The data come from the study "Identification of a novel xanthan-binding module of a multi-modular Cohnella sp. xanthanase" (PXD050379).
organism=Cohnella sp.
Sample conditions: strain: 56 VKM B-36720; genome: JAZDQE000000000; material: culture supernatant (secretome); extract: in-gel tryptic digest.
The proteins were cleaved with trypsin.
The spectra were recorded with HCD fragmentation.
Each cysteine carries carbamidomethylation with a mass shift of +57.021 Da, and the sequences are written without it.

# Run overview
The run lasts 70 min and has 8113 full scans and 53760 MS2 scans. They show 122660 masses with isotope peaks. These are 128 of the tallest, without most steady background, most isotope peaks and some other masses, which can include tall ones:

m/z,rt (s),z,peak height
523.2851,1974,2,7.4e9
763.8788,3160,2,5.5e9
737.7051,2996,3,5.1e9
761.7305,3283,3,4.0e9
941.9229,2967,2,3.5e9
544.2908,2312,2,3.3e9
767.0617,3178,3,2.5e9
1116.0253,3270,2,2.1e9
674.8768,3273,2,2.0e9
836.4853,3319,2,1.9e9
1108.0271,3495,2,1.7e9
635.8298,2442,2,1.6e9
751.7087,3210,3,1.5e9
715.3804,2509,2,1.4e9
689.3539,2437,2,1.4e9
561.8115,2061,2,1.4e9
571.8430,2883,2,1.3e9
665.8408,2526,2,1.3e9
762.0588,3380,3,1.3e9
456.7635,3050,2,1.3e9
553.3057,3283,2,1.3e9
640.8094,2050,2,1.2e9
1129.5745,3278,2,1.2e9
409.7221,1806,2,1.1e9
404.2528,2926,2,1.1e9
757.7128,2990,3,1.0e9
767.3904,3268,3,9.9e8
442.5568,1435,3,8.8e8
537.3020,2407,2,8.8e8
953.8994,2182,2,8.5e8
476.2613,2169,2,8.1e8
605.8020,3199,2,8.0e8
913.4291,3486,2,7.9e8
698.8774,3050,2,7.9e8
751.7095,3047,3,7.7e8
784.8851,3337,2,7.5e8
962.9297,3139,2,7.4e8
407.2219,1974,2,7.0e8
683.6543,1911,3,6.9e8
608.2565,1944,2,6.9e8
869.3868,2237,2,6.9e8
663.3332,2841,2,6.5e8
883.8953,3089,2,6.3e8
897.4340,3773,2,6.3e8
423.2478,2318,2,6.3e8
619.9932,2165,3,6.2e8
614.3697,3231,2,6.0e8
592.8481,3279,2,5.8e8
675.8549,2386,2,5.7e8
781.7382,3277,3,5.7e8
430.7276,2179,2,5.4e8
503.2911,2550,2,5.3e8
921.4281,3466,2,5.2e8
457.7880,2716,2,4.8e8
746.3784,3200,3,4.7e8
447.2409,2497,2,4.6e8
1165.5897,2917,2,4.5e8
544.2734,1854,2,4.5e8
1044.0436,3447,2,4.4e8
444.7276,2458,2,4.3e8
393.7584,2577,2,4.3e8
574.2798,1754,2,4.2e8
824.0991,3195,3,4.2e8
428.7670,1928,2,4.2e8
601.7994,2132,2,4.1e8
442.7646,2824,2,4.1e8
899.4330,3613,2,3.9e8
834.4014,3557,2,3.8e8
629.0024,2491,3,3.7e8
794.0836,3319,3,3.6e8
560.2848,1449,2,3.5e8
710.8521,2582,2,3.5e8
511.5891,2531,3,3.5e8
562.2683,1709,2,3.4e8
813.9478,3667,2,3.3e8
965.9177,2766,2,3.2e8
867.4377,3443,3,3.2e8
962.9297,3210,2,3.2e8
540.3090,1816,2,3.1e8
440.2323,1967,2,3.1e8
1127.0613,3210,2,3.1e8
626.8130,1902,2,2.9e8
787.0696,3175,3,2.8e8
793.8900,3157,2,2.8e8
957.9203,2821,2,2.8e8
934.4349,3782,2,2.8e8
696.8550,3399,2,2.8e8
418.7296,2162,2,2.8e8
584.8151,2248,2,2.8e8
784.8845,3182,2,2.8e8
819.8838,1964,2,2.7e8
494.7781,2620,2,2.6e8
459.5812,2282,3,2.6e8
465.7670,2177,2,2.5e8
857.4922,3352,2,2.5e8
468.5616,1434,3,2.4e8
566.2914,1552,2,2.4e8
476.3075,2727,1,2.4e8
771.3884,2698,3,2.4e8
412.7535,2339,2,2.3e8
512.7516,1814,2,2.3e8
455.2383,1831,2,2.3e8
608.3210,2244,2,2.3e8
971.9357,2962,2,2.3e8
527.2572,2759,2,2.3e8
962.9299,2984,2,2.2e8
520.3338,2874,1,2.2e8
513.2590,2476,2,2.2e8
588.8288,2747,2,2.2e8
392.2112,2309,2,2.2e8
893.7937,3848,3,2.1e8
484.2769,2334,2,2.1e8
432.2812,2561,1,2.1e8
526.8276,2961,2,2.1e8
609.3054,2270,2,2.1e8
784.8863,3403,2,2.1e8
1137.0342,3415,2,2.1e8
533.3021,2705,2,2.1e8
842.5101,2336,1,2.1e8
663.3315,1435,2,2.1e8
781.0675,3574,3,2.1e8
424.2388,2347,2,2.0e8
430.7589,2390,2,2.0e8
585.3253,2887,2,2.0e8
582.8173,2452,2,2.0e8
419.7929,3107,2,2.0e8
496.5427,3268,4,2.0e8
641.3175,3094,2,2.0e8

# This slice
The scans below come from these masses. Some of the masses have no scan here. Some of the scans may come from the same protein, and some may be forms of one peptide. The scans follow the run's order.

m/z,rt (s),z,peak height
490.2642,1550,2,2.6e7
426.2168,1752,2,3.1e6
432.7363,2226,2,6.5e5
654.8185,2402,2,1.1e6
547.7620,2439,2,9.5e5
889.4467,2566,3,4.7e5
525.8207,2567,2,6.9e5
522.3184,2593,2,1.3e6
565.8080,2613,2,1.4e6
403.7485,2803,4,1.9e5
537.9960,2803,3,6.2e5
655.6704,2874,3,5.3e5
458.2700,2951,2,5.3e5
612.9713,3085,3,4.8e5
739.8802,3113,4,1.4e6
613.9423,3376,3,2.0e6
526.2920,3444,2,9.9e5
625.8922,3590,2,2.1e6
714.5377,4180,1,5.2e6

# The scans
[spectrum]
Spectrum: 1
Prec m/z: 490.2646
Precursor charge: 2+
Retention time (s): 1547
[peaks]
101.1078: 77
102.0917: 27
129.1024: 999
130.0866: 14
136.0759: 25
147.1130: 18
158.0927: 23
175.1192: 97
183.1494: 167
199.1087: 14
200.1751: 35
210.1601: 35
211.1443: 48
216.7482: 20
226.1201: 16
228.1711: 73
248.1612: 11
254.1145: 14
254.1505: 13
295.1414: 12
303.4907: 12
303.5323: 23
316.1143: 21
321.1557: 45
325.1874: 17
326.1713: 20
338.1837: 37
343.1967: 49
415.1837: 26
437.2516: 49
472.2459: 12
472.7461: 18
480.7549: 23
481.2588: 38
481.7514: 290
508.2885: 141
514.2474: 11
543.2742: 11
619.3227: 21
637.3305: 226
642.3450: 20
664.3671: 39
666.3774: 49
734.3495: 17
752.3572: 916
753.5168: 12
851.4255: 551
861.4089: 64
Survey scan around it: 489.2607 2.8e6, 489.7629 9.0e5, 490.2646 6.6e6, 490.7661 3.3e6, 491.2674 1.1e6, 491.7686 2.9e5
Likeliest peptide: KVDEAVYR 99%
What each peak is:
175.1192  y1
338.1837  y2
437.2516  y3
508.2885  y4
637.3305  y5
752.3572  y6
851.4255  y7
228.1711  b2
343.1967  b3
543.2742  b5
642.3450  b6
158.0927  y1-17
321.1557  y2-17
619.3227  y5-18
734.3495  y6-18
210.1601  b2-18
211.1443  b2-17
325.1874  b3-18
326.1713  b3-17
101.1078  a1
200.1751  a2
481.2588  prec-18^2+
481.7514  prec-17^2+
316.1143  internal DEA
415.1837  internal VDEA
136.0759  imm(Y)

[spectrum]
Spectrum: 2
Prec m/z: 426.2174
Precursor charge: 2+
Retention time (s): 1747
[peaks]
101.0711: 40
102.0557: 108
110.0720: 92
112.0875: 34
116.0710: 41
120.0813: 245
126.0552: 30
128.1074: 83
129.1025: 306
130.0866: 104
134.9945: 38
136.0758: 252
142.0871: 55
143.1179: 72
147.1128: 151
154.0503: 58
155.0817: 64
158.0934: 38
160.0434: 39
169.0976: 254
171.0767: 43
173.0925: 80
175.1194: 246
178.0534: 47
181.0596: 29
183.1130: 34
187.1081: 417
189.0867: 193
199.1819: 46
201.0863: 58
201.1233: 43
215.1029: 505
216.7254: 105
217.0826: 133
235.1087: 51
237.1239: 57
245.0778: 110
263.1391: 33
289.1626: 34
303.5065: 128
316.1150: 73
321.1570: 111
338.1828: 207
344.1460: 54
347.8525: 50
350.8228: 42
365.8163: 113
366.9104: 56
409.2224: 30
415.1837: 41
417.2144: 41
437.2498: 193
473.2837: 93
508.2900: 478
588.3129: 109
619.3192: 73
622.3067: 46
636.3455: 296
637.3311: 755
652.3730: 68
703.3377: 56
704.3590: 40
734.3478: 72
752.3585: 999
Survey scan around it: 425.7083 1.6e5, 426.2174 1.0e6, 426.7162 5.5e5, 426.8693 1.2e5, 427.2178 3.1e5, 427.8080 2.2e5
Compared with scan 1, this peptide measures about 128.09 Da lighter. Shared peaks include that scan's y1, y2, y3, y4, y5 and y6. Moved by the same mass: scan 1's b3 to 215.1029 (b2 here), b5 to 415.1837 (b4 here).
Likeliest peptide: VDEAVYR 99%
What each peak is:
175.1194  y1
338.1828  y2
437.2498  y3
508.2900  y4
637.3311  y5
752.3585  y6
215.1029  b2
344.1460  b3
415.1837  b4
158.0934  y1-17
321.1570  y2-17
619.3192  y5-18
734.3478  y6-18
187.1081  a2
417.2144  prec-18^2+
173.0925  internal EA-28
201.0863  internal EA
217.0826  internal DE-28
245.0778  internal DE
263.1391  internal VY
316.1150  internal DEA
102.0557  imm(E)
112.0875  imm(R-17)
136.0758  imm(Y)

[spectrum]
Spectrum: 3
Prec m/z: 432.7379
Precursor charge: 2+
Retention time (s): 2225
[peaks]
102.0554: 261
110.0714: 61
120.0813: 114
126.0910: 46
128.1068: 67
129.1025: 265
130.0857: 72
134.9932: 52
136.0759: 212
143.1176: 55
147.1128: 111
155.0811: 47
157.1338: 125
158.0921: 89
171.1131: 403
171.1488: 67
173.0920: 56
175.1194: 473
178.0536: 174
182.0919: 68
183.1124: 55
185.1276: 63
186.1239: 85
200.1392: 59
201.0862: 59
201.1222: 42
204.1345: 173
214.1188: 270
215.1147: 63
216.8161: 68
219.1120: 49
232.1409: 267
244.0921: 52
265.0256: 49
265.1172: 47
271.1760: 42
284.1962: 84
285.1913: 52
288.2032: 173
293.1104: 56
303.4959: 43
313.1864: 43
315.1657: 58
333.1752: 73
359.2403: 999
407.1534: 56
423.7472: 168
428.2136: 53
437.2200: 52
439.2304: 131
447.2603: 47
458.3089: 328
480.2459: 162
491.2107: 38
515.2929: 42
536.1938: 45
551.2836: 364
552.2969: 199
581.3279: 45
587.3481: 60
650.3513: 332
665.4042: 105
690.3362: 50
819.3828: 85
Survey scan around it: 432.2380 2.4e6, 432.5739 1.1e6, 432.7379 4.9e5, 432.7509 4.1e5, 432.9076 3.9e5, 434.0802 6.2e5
Likeliest peptide: GGVVAFEGK as its M+1 isotope 99%
What each peak is:
147.1128  y1
204.1345  y2
333.1752  y3
480.2459  y4
551.2836  y5
650.3513  y6
214.1188  b3
313.1864  b4
129.1025  y1-18
130.0857  y1-17
315.1657  y3-18
186.1239  a3
285.1913  a4
102.0554  imm(E)
120.0813  imm(F)

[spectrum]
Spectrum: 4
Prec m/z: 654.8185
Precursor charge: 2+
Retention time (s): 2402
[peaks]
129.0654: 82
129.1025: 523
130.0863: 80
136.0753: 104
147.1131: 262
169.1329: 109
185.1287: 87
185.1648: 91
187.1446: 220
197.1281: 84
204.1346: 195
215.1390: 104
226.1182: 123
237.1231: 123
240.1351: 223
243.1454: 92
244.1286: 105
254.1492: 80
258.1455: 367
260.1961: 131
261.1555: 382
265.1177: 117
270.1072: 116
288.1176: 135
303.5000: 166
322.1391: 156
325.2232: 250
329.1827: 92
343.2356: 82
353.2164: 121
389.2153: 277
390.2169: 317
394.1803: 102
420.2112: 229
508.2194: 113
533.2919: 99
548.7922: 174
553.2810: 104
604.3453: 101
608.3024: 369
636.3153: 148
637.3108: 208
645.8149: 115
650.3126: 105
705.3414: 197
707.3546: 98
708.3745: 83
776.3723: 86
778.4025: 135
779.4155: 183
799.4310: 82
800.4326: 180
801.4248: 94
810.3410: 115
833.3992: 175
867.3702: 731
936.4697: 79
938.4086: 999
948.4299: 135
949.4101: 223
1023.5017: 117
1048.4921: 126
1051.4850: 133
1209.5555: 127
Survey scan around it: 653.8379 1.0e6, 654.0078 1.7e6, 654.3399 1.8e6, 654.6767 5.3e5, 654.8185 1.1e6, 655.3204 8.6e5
Likeliest peptide: VGTIAGCMVTDGK 99%
What each peak is:
147.1131  y1
204.1346  y2
420.2112  y4
650.3126  y6
810.3410  y7
867.3702  y8
938.4086  y9
1051.4850  y10
1209.5555  y12
258.1455  b3
130.0863  y1-17
240.1351  b3-18
353.2164  b4-18
129.1025  a2
645.8149  prec-18^2+

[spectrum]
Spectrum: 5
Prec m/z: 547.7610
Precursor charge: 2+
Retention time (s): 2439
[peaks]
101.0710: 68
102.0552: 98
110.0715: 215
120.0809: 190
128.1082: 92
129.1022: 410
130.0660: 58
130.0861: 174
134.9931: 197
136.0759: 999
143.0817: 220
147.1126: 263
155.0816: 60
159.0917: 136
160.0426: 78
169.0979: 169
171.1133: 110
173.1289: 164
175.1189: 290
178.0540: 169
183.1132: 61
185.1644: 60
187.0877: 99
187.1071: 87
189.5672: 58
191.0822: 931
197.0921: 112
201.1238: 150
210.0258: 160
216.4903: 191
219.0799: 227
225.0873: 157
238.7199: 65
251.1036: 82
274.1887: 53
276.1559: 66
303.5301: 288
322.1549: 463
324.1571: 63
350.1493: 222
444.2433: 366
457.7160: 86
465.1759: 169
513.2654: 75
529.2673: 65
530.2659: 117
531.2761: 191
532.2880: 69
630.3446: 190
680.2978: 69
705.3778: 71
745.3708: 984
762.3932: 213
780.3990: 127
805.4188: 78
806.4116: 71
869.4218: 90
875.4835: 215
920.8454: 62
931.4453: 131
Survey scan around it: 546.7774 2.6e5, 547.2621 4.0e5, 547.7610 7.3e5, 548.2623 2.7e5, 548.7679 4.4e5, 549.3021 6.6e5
Likeliest peptide: YWDVSPAEK 99%
What each peak is:
147.1126  y1
276.1559  y2
444.2433  y4
531.2761  y5
630.3446  y6
745.3708  y7
931.4453  y8
350.1493  b2
465.1759  b3
129.1022  y1-18
130.0861  y1-17
513.2654  y5-18
457.7160  y8-17^2+
322.1549  a2
169.0979  internal PA
187.1071  internal VS
102.0552  imm(E)
136.0759  imm(Y)
159.0917  imm(W)

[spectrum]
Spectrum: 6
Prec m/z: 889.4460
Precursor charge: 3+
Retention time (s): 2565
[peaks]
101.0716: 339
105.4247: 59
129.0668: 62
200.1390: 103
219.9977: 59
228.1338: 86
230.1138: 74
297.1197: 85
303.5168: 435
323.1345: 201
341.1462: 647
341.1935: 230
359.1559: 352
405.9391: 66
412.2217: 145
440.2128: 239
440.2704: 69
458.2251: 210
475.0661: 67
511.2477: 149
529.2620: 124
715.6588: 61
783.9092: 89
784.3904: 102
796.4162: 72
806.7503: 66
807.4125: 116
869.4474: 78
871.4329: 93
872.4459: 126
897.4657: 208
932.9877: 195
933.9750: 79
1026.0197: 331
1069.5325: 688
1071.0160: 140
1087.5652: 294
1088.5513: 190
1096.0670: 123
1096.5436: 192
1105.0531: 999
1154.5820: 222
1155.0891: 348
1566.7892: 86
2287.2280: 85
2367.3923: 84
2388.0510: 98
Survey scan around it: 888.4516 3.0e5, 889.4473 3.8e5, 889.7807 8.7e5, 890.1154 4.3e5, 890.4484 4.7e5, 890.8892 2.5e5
Likeliest peptide: ETQVASGEAGGITQHIGAYQVEVHGK 90%
What each peak is:
341.1935  y3
1087.5652  y10
1566.7892  y14
783.9092  y14^2+
897.4657  y17^2+
932.9877  y18^2+
1026.0197  y20^2+
1069.5325  y21^2+
1105.0531  y22^2+
1154.5820  y23^2+
359.1559  b3
458.2251  b4
529.2620  b5
1096.5436  y22-17^2+
341.1462  b3-18
440.2128  b4-18
511.2477  b5-18
129.0668  internal AG
200.1390  internal QV-28
228.1338  internal QV
230.1138  internal TQ
101.0716  imm(Q)
1155.0891  y23^2+ isotope

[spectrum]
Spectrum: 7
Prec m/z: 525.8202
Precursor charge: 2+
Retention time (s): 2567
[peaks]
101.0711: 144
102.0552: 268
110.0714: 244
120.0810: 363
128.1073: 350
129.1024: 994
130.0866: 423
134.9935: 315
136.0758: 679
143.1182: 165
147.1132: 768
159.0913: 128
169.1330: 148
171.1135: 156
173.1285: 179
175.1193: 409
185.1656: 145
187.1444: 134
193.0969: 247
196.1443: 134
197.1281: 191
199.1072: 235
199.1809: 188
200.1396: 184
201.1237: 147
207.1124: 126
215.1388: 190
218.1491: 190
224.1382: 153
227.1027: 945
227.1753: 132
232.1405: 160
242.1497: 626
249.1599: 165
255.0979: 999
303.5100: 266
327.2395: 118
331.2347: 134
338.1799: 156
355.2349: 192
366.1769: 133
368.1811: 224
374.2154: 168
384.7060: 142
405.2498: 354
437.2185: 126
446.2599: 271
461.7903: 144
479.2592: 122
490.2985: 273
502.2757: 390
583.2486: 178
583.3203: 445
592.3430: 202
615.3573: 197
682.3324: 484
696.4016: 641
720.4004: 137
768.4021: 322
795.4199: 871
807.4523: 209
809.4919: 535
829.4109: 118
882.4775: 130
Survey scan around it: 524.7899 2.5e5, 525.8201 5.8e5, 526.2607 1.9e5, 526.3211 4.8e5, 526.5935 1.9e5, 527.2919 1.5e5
Likeliest peptide: AGILLHDIAK 99%
What each peak is:
147.1132  y1
218.1491  y2
331.2347  y3
446.2599  y4
583.3203  y5
696.4016  y6
809.4919  y7
405.2498  y7^2+
461.7903  y8^2+
490.2985  y9^2+
242.1497  b3
355.2349  b4
720.4004  b7
129.1024  y1-18
130.0866  y1-17
200.1396  y2-18
201.1237  y2-17
224.1382  b3-18
101.0711  a2
327.2395  a4
366.1769  internal LHD
479.2592  internal LLHD
110.0714  imm(H)

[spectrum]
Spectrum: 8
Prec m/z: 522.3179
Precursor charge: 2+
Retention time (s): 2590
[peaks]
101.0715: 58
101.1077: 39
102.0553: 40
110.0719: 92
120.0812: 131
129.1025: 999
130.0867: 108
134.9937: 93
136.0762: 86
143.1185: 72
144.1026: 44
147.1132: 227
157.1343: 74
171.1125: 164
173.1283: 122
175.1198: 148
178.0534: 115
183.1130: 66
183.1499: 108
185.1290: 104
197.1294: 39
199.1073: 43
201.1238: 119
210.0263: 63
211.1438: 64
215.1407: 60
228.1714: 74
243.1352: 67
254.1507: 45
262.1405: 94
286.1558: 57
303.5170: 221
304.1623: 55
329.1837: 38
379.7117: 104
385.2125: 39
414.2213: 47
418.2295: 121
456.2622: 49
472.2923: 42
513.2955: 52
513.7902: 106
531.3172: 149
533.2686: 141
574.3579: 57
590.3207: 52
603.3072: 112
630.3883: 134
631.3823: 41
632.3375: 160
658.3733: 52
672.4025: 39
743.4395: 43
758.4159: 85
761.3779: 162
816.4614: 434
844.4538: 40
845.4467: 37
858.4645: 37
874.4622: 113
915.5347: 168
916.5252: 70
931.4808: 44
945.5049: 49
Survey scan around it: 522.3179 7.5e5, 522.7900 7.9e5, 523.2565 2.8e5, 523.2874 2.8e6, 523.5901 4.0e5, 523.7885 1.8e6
Likeliest peptide: KVWVIGVDK 99%
What each peak is:
147.1132  y1
262.1405  y2
418.2295  y4
531.3172  y5
630.3883  y6
816.4614  y7
915.5347  y8
228.1714  b2
129.1025  y1-18
130.0867  y1-17
513.2955  y5-18
211.1438  b2-17
101.1077  a1
385.2125  internal IGVD
456.2622  internal WVIG

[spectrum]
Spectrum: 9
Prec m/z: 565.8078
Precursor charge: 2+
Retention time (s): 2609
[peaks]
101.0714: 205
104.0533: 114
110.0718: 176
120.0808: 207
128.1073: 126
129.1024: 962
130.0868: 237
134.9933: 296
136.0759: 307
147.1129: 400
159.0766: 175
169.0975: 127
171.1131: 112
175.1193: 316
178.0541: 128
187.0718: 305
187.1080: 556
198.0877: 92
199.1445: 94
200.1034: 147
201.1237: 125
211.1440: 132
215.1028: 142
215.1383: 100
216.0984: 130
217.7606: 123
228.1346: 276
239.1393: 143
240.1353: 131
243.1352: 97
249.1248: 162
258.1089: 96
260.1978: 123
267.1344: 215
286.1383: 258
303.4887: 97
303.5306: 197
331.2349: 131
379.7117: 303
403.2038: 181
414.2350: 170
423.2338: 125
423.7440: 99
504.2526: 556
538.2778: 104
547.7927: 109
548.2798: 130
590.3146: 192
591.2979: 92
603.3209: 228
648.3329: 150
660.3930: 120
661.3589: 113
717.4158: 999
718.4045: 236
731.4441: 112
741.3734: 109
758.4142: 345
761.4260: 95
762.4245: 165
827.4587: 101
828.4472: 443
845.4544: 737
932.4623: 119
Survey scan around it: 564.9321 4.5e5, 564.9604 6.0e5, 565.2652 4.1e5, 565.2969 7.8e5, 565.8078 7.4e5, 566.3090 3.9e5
Likeliest peptide: ADVQGSLEALK 99%
What each peak is:
147.1129  y1
260.1978  y2
331.2349  y3
660.3930  y6
717.4158  y7
187.0718  b2
286.1383  b3
129.1024  y1-18
130.0868  y1-17
827.4587  y8-18
828.4472  y8-17
414.2350  y8-18^2+
159.0766  a2
101.0714  imm(Q)

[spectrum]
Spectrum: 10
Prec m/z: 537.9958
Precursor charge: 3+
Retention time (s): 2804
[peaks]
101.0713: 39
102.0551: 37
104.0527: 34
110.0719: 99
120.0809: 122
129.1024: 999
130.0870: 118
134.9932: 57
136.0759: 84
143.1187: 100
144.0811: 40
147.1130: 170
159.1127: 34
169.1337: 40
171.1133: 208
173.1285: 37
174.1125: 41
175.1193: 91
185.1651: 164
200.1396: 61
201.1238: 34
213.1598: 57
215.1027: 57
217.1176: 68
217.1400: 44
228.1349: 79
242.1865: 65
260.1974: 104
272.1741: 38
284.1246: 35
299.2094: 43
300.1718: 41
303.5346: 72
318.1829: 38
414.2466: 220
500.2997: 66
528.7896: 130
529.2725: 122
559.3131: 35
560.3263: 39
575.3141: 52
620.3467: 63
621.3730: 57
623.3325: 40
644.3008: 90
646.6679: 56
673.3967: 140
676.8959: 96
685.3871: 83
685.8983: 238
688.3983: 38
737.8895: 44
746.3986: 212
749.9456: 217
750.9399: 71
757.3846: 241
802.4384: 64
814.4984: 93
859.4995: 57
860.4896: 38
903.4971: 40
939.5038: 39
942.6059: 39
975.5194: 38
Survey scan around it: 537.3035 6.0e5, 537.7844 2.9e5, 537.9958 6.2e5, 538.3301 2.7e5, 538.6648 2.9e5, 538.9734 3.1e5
Likeliest peptide: IKEGEIKDLNVILK 98%
What each peak is:
147.1130  y1
260.1974  y2
814.4984  y7
942.6059  y8
621.3730  y11^2+
685.8983  y12^2+
749.9456  y13^2+
500.2997  y13^3+
242.1865  b2
620.3467  b11^2+
676.8959  b12^2+
129.1024  y1-18
130.0870  y1-17
102.0551  imm(E)

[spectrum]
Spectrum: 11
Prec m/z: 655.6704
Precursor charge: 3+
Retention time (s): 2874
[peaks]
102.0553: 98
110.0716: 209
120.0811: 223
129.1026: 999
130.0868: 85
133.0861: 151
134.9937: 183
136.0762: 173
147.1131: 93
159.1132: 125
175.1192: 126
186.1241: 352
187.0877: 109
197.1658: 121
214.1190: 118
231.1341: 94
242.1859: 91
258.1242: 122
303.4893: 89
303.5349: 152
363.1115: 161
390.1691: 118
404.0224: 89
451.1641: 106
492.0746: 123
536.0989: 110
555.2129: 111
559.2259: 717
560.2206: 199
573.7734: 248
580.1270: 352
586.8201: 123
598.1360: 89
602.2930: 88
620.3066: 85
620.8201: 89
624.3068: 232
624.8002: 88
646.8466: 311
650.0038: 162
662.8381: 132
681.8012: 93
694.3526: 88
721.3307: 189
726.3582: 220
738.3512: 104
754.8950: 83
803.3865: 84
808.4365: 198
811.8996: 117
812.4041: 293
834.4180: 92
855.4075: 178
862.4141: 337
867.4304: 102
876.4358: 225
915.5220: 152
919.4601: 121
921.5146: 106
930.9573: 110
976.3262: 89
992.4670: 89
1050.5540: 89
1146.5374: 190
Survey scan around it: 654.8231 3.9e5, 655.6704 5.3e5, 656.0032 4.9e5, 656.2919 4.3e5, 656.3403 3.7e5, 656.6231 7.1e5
Likeliest peptide: KITFLDTPGHEAFTTMR 99%
What each peak is:
175.1192  y1
726.3582  y6
855.4075  y7
992.4670  y8
1146.5374  y10
573.7734  y10^2+
624.3068  y11^2+
681.8012  y12^2+
738.3512  y13^2+
811.8996  y14^2+
862.4141  y15^2+
242.1859  b2
803.3865  y14-17^2+
646.8466  b12-18^2+
650.0038  prec-17^3+
102.0553  imm(E)
110.0716  imm(H)
120.0811  imm(F)

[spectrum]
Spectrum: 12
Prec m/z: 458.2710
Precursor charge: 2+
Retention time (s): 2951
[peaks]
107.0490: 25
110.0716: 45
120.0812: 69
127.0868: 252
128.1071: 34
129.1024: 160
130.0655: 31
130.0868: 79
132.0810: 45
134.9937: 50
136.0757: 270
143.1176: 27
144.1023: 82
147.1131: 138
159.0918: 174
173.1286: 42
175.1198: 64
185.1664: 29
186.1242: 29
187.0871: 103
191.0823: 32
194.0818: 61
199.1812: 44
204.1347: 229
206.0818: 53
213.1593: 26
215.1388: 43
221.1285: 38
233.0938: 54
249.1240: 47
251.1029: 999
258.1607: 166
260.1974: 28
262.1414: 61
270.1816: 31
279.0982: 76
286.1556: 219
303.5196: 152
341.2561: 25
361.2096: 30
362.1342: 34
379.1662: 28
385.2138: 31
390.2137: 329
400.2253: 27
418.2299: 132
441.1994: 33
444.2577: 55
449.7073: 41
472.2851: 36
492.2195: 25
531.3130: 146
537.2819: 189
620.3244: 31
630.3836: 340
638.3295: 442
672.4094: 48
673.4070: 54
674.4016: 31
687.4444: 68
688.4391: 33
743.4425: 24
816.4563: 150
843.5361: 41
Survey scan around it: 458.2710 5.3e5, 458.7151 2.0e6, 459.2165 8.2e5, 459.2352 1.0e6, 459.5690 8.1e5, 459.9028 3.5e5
Relative to scan 8, this peptide measures about 128.09 Da lighter. Shared peaks include that scan's y1, y2, y4, y5, y6 and y7.
Likeliest peptide: VWVIGVDK 99%
What each peak is:
147.1131  y1
262.1414  y2
361.2096  y3
418.2299  y4
531.3130  y5
630.3836  y6
816.4563  y7
286.1556  b2
129.1024  y1-18
130.0868  y1-17
400.2253  y4-18
258.1607  a2
270.1816  internal VIG
159.0918  imm(W)

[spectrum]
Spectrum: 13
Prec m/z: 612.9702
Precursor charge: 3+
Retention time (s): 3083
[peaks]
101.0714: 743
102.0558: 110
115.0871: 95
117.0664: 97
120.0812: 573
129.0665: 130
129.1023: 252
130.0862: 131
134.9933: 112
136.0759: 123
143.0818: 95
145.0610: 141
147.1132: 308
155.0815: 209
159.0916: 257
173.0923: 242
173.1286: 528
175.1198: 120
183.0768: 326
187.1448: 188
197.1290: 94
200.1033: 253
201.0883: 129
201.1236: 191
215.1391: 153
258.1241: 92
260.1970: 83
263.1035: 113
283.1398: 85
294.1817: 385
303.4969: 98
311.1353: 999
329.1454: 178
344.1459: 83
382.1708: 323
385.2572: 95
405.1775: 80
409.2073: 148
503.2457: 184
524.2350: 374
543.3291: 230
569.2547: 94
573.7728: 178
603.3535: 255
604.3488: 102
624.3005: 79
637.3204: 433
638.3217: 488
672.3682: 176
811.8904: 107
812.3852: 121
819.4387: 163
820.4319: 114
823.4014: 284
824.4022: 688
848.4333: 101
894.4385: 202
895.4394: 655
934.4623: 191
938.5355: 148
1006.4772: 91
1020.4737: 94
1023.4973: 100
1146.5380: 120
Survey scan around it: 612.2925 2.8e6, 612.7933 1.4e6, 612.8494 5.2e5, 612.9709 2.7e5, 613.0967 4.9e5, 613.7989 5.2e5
Relative to scan 11, this peptide measures about 128.10 Da lighter. The peaks in common include scan 11's y1, y10, y10^2+, y11^2+ and y14^2+.
Likeliest peptide: ITFLDTPGHEAFTTMR 90%
What each peak is:
175.1198  y1
1146.5380  y10
573.7728  y10^2+
624.3005  y11^2+
811.8904  y14^2+
215.1391  b2
637.3204  y5-18
197.1290  b2-18
187.1448  a2
102.0558  imm(E)
120.0812  imm(F)
812.3852  y14^2+ isotope
Likely co-fragmented peptide: AAFDFEGTPLR/2 at m/z 612.31, with b2 143.0818, y3 385.2572, b4 405.1775, y5 543.3291, y6 672.3682, y7 819.4387, y8 934.4623

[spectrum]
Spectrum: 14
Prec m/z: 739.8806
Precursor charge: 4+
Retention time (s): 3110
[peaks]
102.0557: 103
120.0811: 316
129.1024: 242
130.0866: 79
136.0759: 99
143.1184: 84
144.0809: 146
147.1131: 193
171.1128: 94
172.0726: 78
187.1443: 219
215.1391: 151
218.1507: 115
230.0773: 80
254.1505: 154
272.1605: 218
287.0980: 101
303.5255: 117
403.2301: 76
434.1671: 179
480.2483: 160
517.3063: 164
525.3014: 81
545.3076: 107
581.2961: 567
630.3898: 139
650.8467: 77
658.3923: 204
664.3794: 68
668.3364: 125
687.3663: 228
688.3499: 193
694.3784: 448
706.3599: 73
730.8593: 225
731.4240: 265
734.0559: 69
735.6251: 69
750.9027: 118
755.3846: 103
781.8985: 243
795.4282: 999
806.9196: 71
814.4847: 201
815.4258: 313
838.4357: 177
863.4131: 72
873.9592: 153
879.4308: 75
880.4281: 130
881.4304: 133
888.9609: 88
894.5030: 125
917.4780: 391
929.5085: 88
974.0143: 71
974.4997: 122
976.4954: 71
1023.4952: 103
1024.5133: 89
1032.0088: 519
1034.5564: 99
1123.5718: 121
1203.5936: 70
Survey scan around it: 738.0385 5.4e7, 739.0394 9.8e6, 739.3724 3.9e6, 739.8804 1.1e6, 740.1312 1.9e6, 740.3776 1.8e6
Likeliest peptide: KVW(diox)VIGVDKDQSIEFGNDVTLTSM(ox)VK 85%
What each peak is:
147.1131  y1
480.2483  y4
581.2961  y5
694.3784  y6
795.4282  y7
894.5030  y8
1123.5718  y10
545.3076  b4
658.3923  b5
814.4847  b7
929.5085  b8
650.8467  b11^2+
750.9027  b13^2+
815.4258  b14^2+
888.9609  b15^2+
917.4780  b16^2+
974.4997  b17^2+
1032.0088  b18^2+
688.3499  b18^3+
129.1024  y1-18
130.0866  y1-17
806.9196  b14-17^2+
1023.4952  b18-17^2+
735.6251  prec-17^4+
143.1184  internal IG-28
171.1128  internal IG
172.0726  internal GN
187.1443  internal TL-28
215.1391  internal TL
230.0773  internal ND
287.0980  internal GND
434.1671  internal FGND
102.0557  imm(E)
120.0811  imm(F)

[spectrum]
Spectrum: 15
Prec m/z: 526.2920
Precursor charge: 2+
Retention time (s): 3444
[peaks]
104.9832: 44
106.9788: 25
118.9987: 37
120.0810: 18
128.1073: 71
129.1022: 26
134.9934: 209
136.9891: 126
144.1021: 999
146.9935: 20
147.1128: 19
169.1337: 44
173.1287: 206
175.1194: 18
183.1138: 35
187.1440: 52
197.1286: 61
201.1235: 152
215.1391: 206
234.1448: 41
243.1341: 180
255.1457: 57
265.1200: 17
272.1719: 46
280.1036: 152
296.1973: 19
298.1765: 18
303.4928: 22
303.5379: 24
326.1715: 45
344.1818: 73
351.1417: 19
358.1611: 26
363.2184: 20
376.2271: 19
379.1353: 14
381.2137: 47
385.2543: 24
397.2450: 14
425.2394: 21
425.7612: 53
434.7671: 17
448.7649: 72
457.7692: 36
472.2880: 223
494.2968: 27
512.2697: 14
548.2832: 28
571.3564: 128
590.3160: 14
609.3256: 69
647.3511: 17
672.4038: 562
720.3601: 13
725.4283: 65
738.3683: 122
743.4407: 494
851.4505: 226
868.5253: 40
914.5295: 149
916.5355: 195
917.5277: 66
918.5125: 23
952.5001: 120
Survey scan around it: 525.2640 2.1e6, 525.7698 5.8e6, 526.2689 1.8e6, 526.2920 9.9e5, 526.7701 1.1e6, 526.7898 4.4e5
Likeliest peptide: VTLEDLFSK 90%
What each peak is:
147.1128  y1
234.1448  y2
381.2137  y3
494.2968  y4
609.3256  y5
738.3683  y6
851.4505  y7
952.5001  y8
201.1235  b2
129.1022  y1-18
720.3601  y6-18
183.1138  b2-18
296.1973  b3-18
425.2394  b4-18
173.1287  a2
120.0810  imm(F)

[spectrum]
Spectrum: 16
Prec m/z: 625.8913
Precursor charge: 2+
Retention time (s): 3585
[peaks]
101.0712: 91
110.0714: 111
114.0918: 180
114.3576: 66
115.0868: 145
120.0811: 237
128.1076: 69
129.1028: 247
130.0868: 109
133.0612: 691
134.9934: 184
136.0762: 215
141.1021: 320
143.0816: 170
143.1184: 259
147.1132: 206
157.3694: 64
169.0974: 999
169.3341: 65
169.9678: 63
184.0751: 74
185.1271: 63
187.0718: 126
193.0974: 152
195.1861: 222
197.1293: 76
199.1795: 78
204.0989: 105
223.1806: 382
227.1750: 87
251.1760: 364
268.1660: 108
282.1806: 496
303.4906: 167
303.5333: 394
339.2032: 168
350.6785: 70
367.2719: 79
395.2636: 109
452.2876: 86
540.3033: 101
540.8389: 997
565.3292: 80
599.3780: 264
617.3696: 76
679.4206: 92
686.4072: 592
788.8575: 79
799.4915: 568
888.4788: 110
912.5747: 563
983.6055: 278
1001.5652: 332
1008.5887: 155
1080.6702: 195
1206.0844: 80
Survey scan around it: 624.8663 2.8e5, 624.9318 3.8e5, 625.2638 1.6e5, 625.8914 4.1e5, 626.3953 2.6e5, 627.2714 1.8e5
Likeliest peptide: GIPAILSPELLK 99%
What each peak is:
147.1132  y1
599.3780  y5
686.4072  y6
799.4915  y7
912.5747  y8
983.6055  y9
1080.6702  y10
540.8389  y10^2+
268.1660  b3
339.2032  b4
452.2876  b5
129.1028  y1-18
130.0868  y1-17
143.1184  a2
617.3696  prec-17^2+
282.1806  internal IPA
395.2636  internal IPAI

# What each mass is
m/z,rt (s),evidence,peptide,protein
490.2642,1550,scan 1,KVDEAVYR,BMP family ABC transporter substrate-binding protein (A0ABT6TEX5)
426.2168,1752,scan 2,VDEAVYR,BMP family ABC transporter substrate-binding protein (A0ABT6TEX5)
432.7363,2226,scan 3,GGVVAFEGK as its M+1 isotope,infB
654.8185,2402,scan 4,VGTIAGCMVTDGK,infB
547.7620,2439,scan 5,YWDVSPAEK,HD domain-containing protein (A0ABT6TJ24)
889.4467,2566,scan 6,ETQVASGEAGGITQHIGAYQVEVHGK,infB
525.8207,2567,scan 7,AGILLHDIAK,HD domain-containing protein (A0ABT6TJ24)
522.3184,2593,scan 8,KVWVIGVDK,BMP family ABC transporter substrate-binding protein (A0ABT6TEX5)
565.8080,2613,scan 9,ADVQGSLEALK,infB
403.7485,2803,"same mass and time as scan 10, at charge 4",IKEGEIKDLNVILK,infB
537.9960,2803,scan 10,IKEGEIKDLNVILK,infB
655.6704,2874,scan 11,KITFLDTPGHEAFTTMR,infB
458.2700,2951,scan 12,VWVIGVDK,BMP family ABC transporter substrate-binding protein (A0ABT6TEX5)
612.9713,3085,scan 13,ITFLDTPGHEAFTTMR,infB
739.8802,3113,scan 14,KVW(diox)VIGVDKDQSIEFGNDVTLTSM(ox)VK,BMP family ABC transporter substrate-binding protein (A0ABT6TEX5)
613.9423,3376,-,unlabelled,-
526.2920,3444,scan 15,VTLEDLFSK,infB
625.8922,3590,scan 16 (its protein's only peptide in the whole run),GIPAILSPELLK,RbsD/FucU domain-containing protein (A0ABT6TNC4) (rests on one peptide)
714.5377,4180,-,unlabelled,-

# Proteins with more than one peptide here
- Scans 1, 2, 8, 12 and 14: 5 peptides of BMP family ABC transporter substrate-binding protein (KB449_10020, A0ABT6TEX5, Cohnella hashimotonis). These scans cover residues 290-323 of its 382 residues.
- Scans 3, 4, 6, 9, 10, 11, 13 and 15: 8 peptides of Translation initiation factor IF-2 (infB, A0ABT6THF9, Cohnella hashimotonis). These scans cover residues 559-601, 818-851, 955-967 and 979-987 of its 1033 residues.
- Scans 5 and 7: 2 peptides of HD domain-containing protein (KB449_17785, A0ABT6TJ24, Cohnella hashimotonis). These scans cover residues 51-59 and 189-198 of its 318 residues.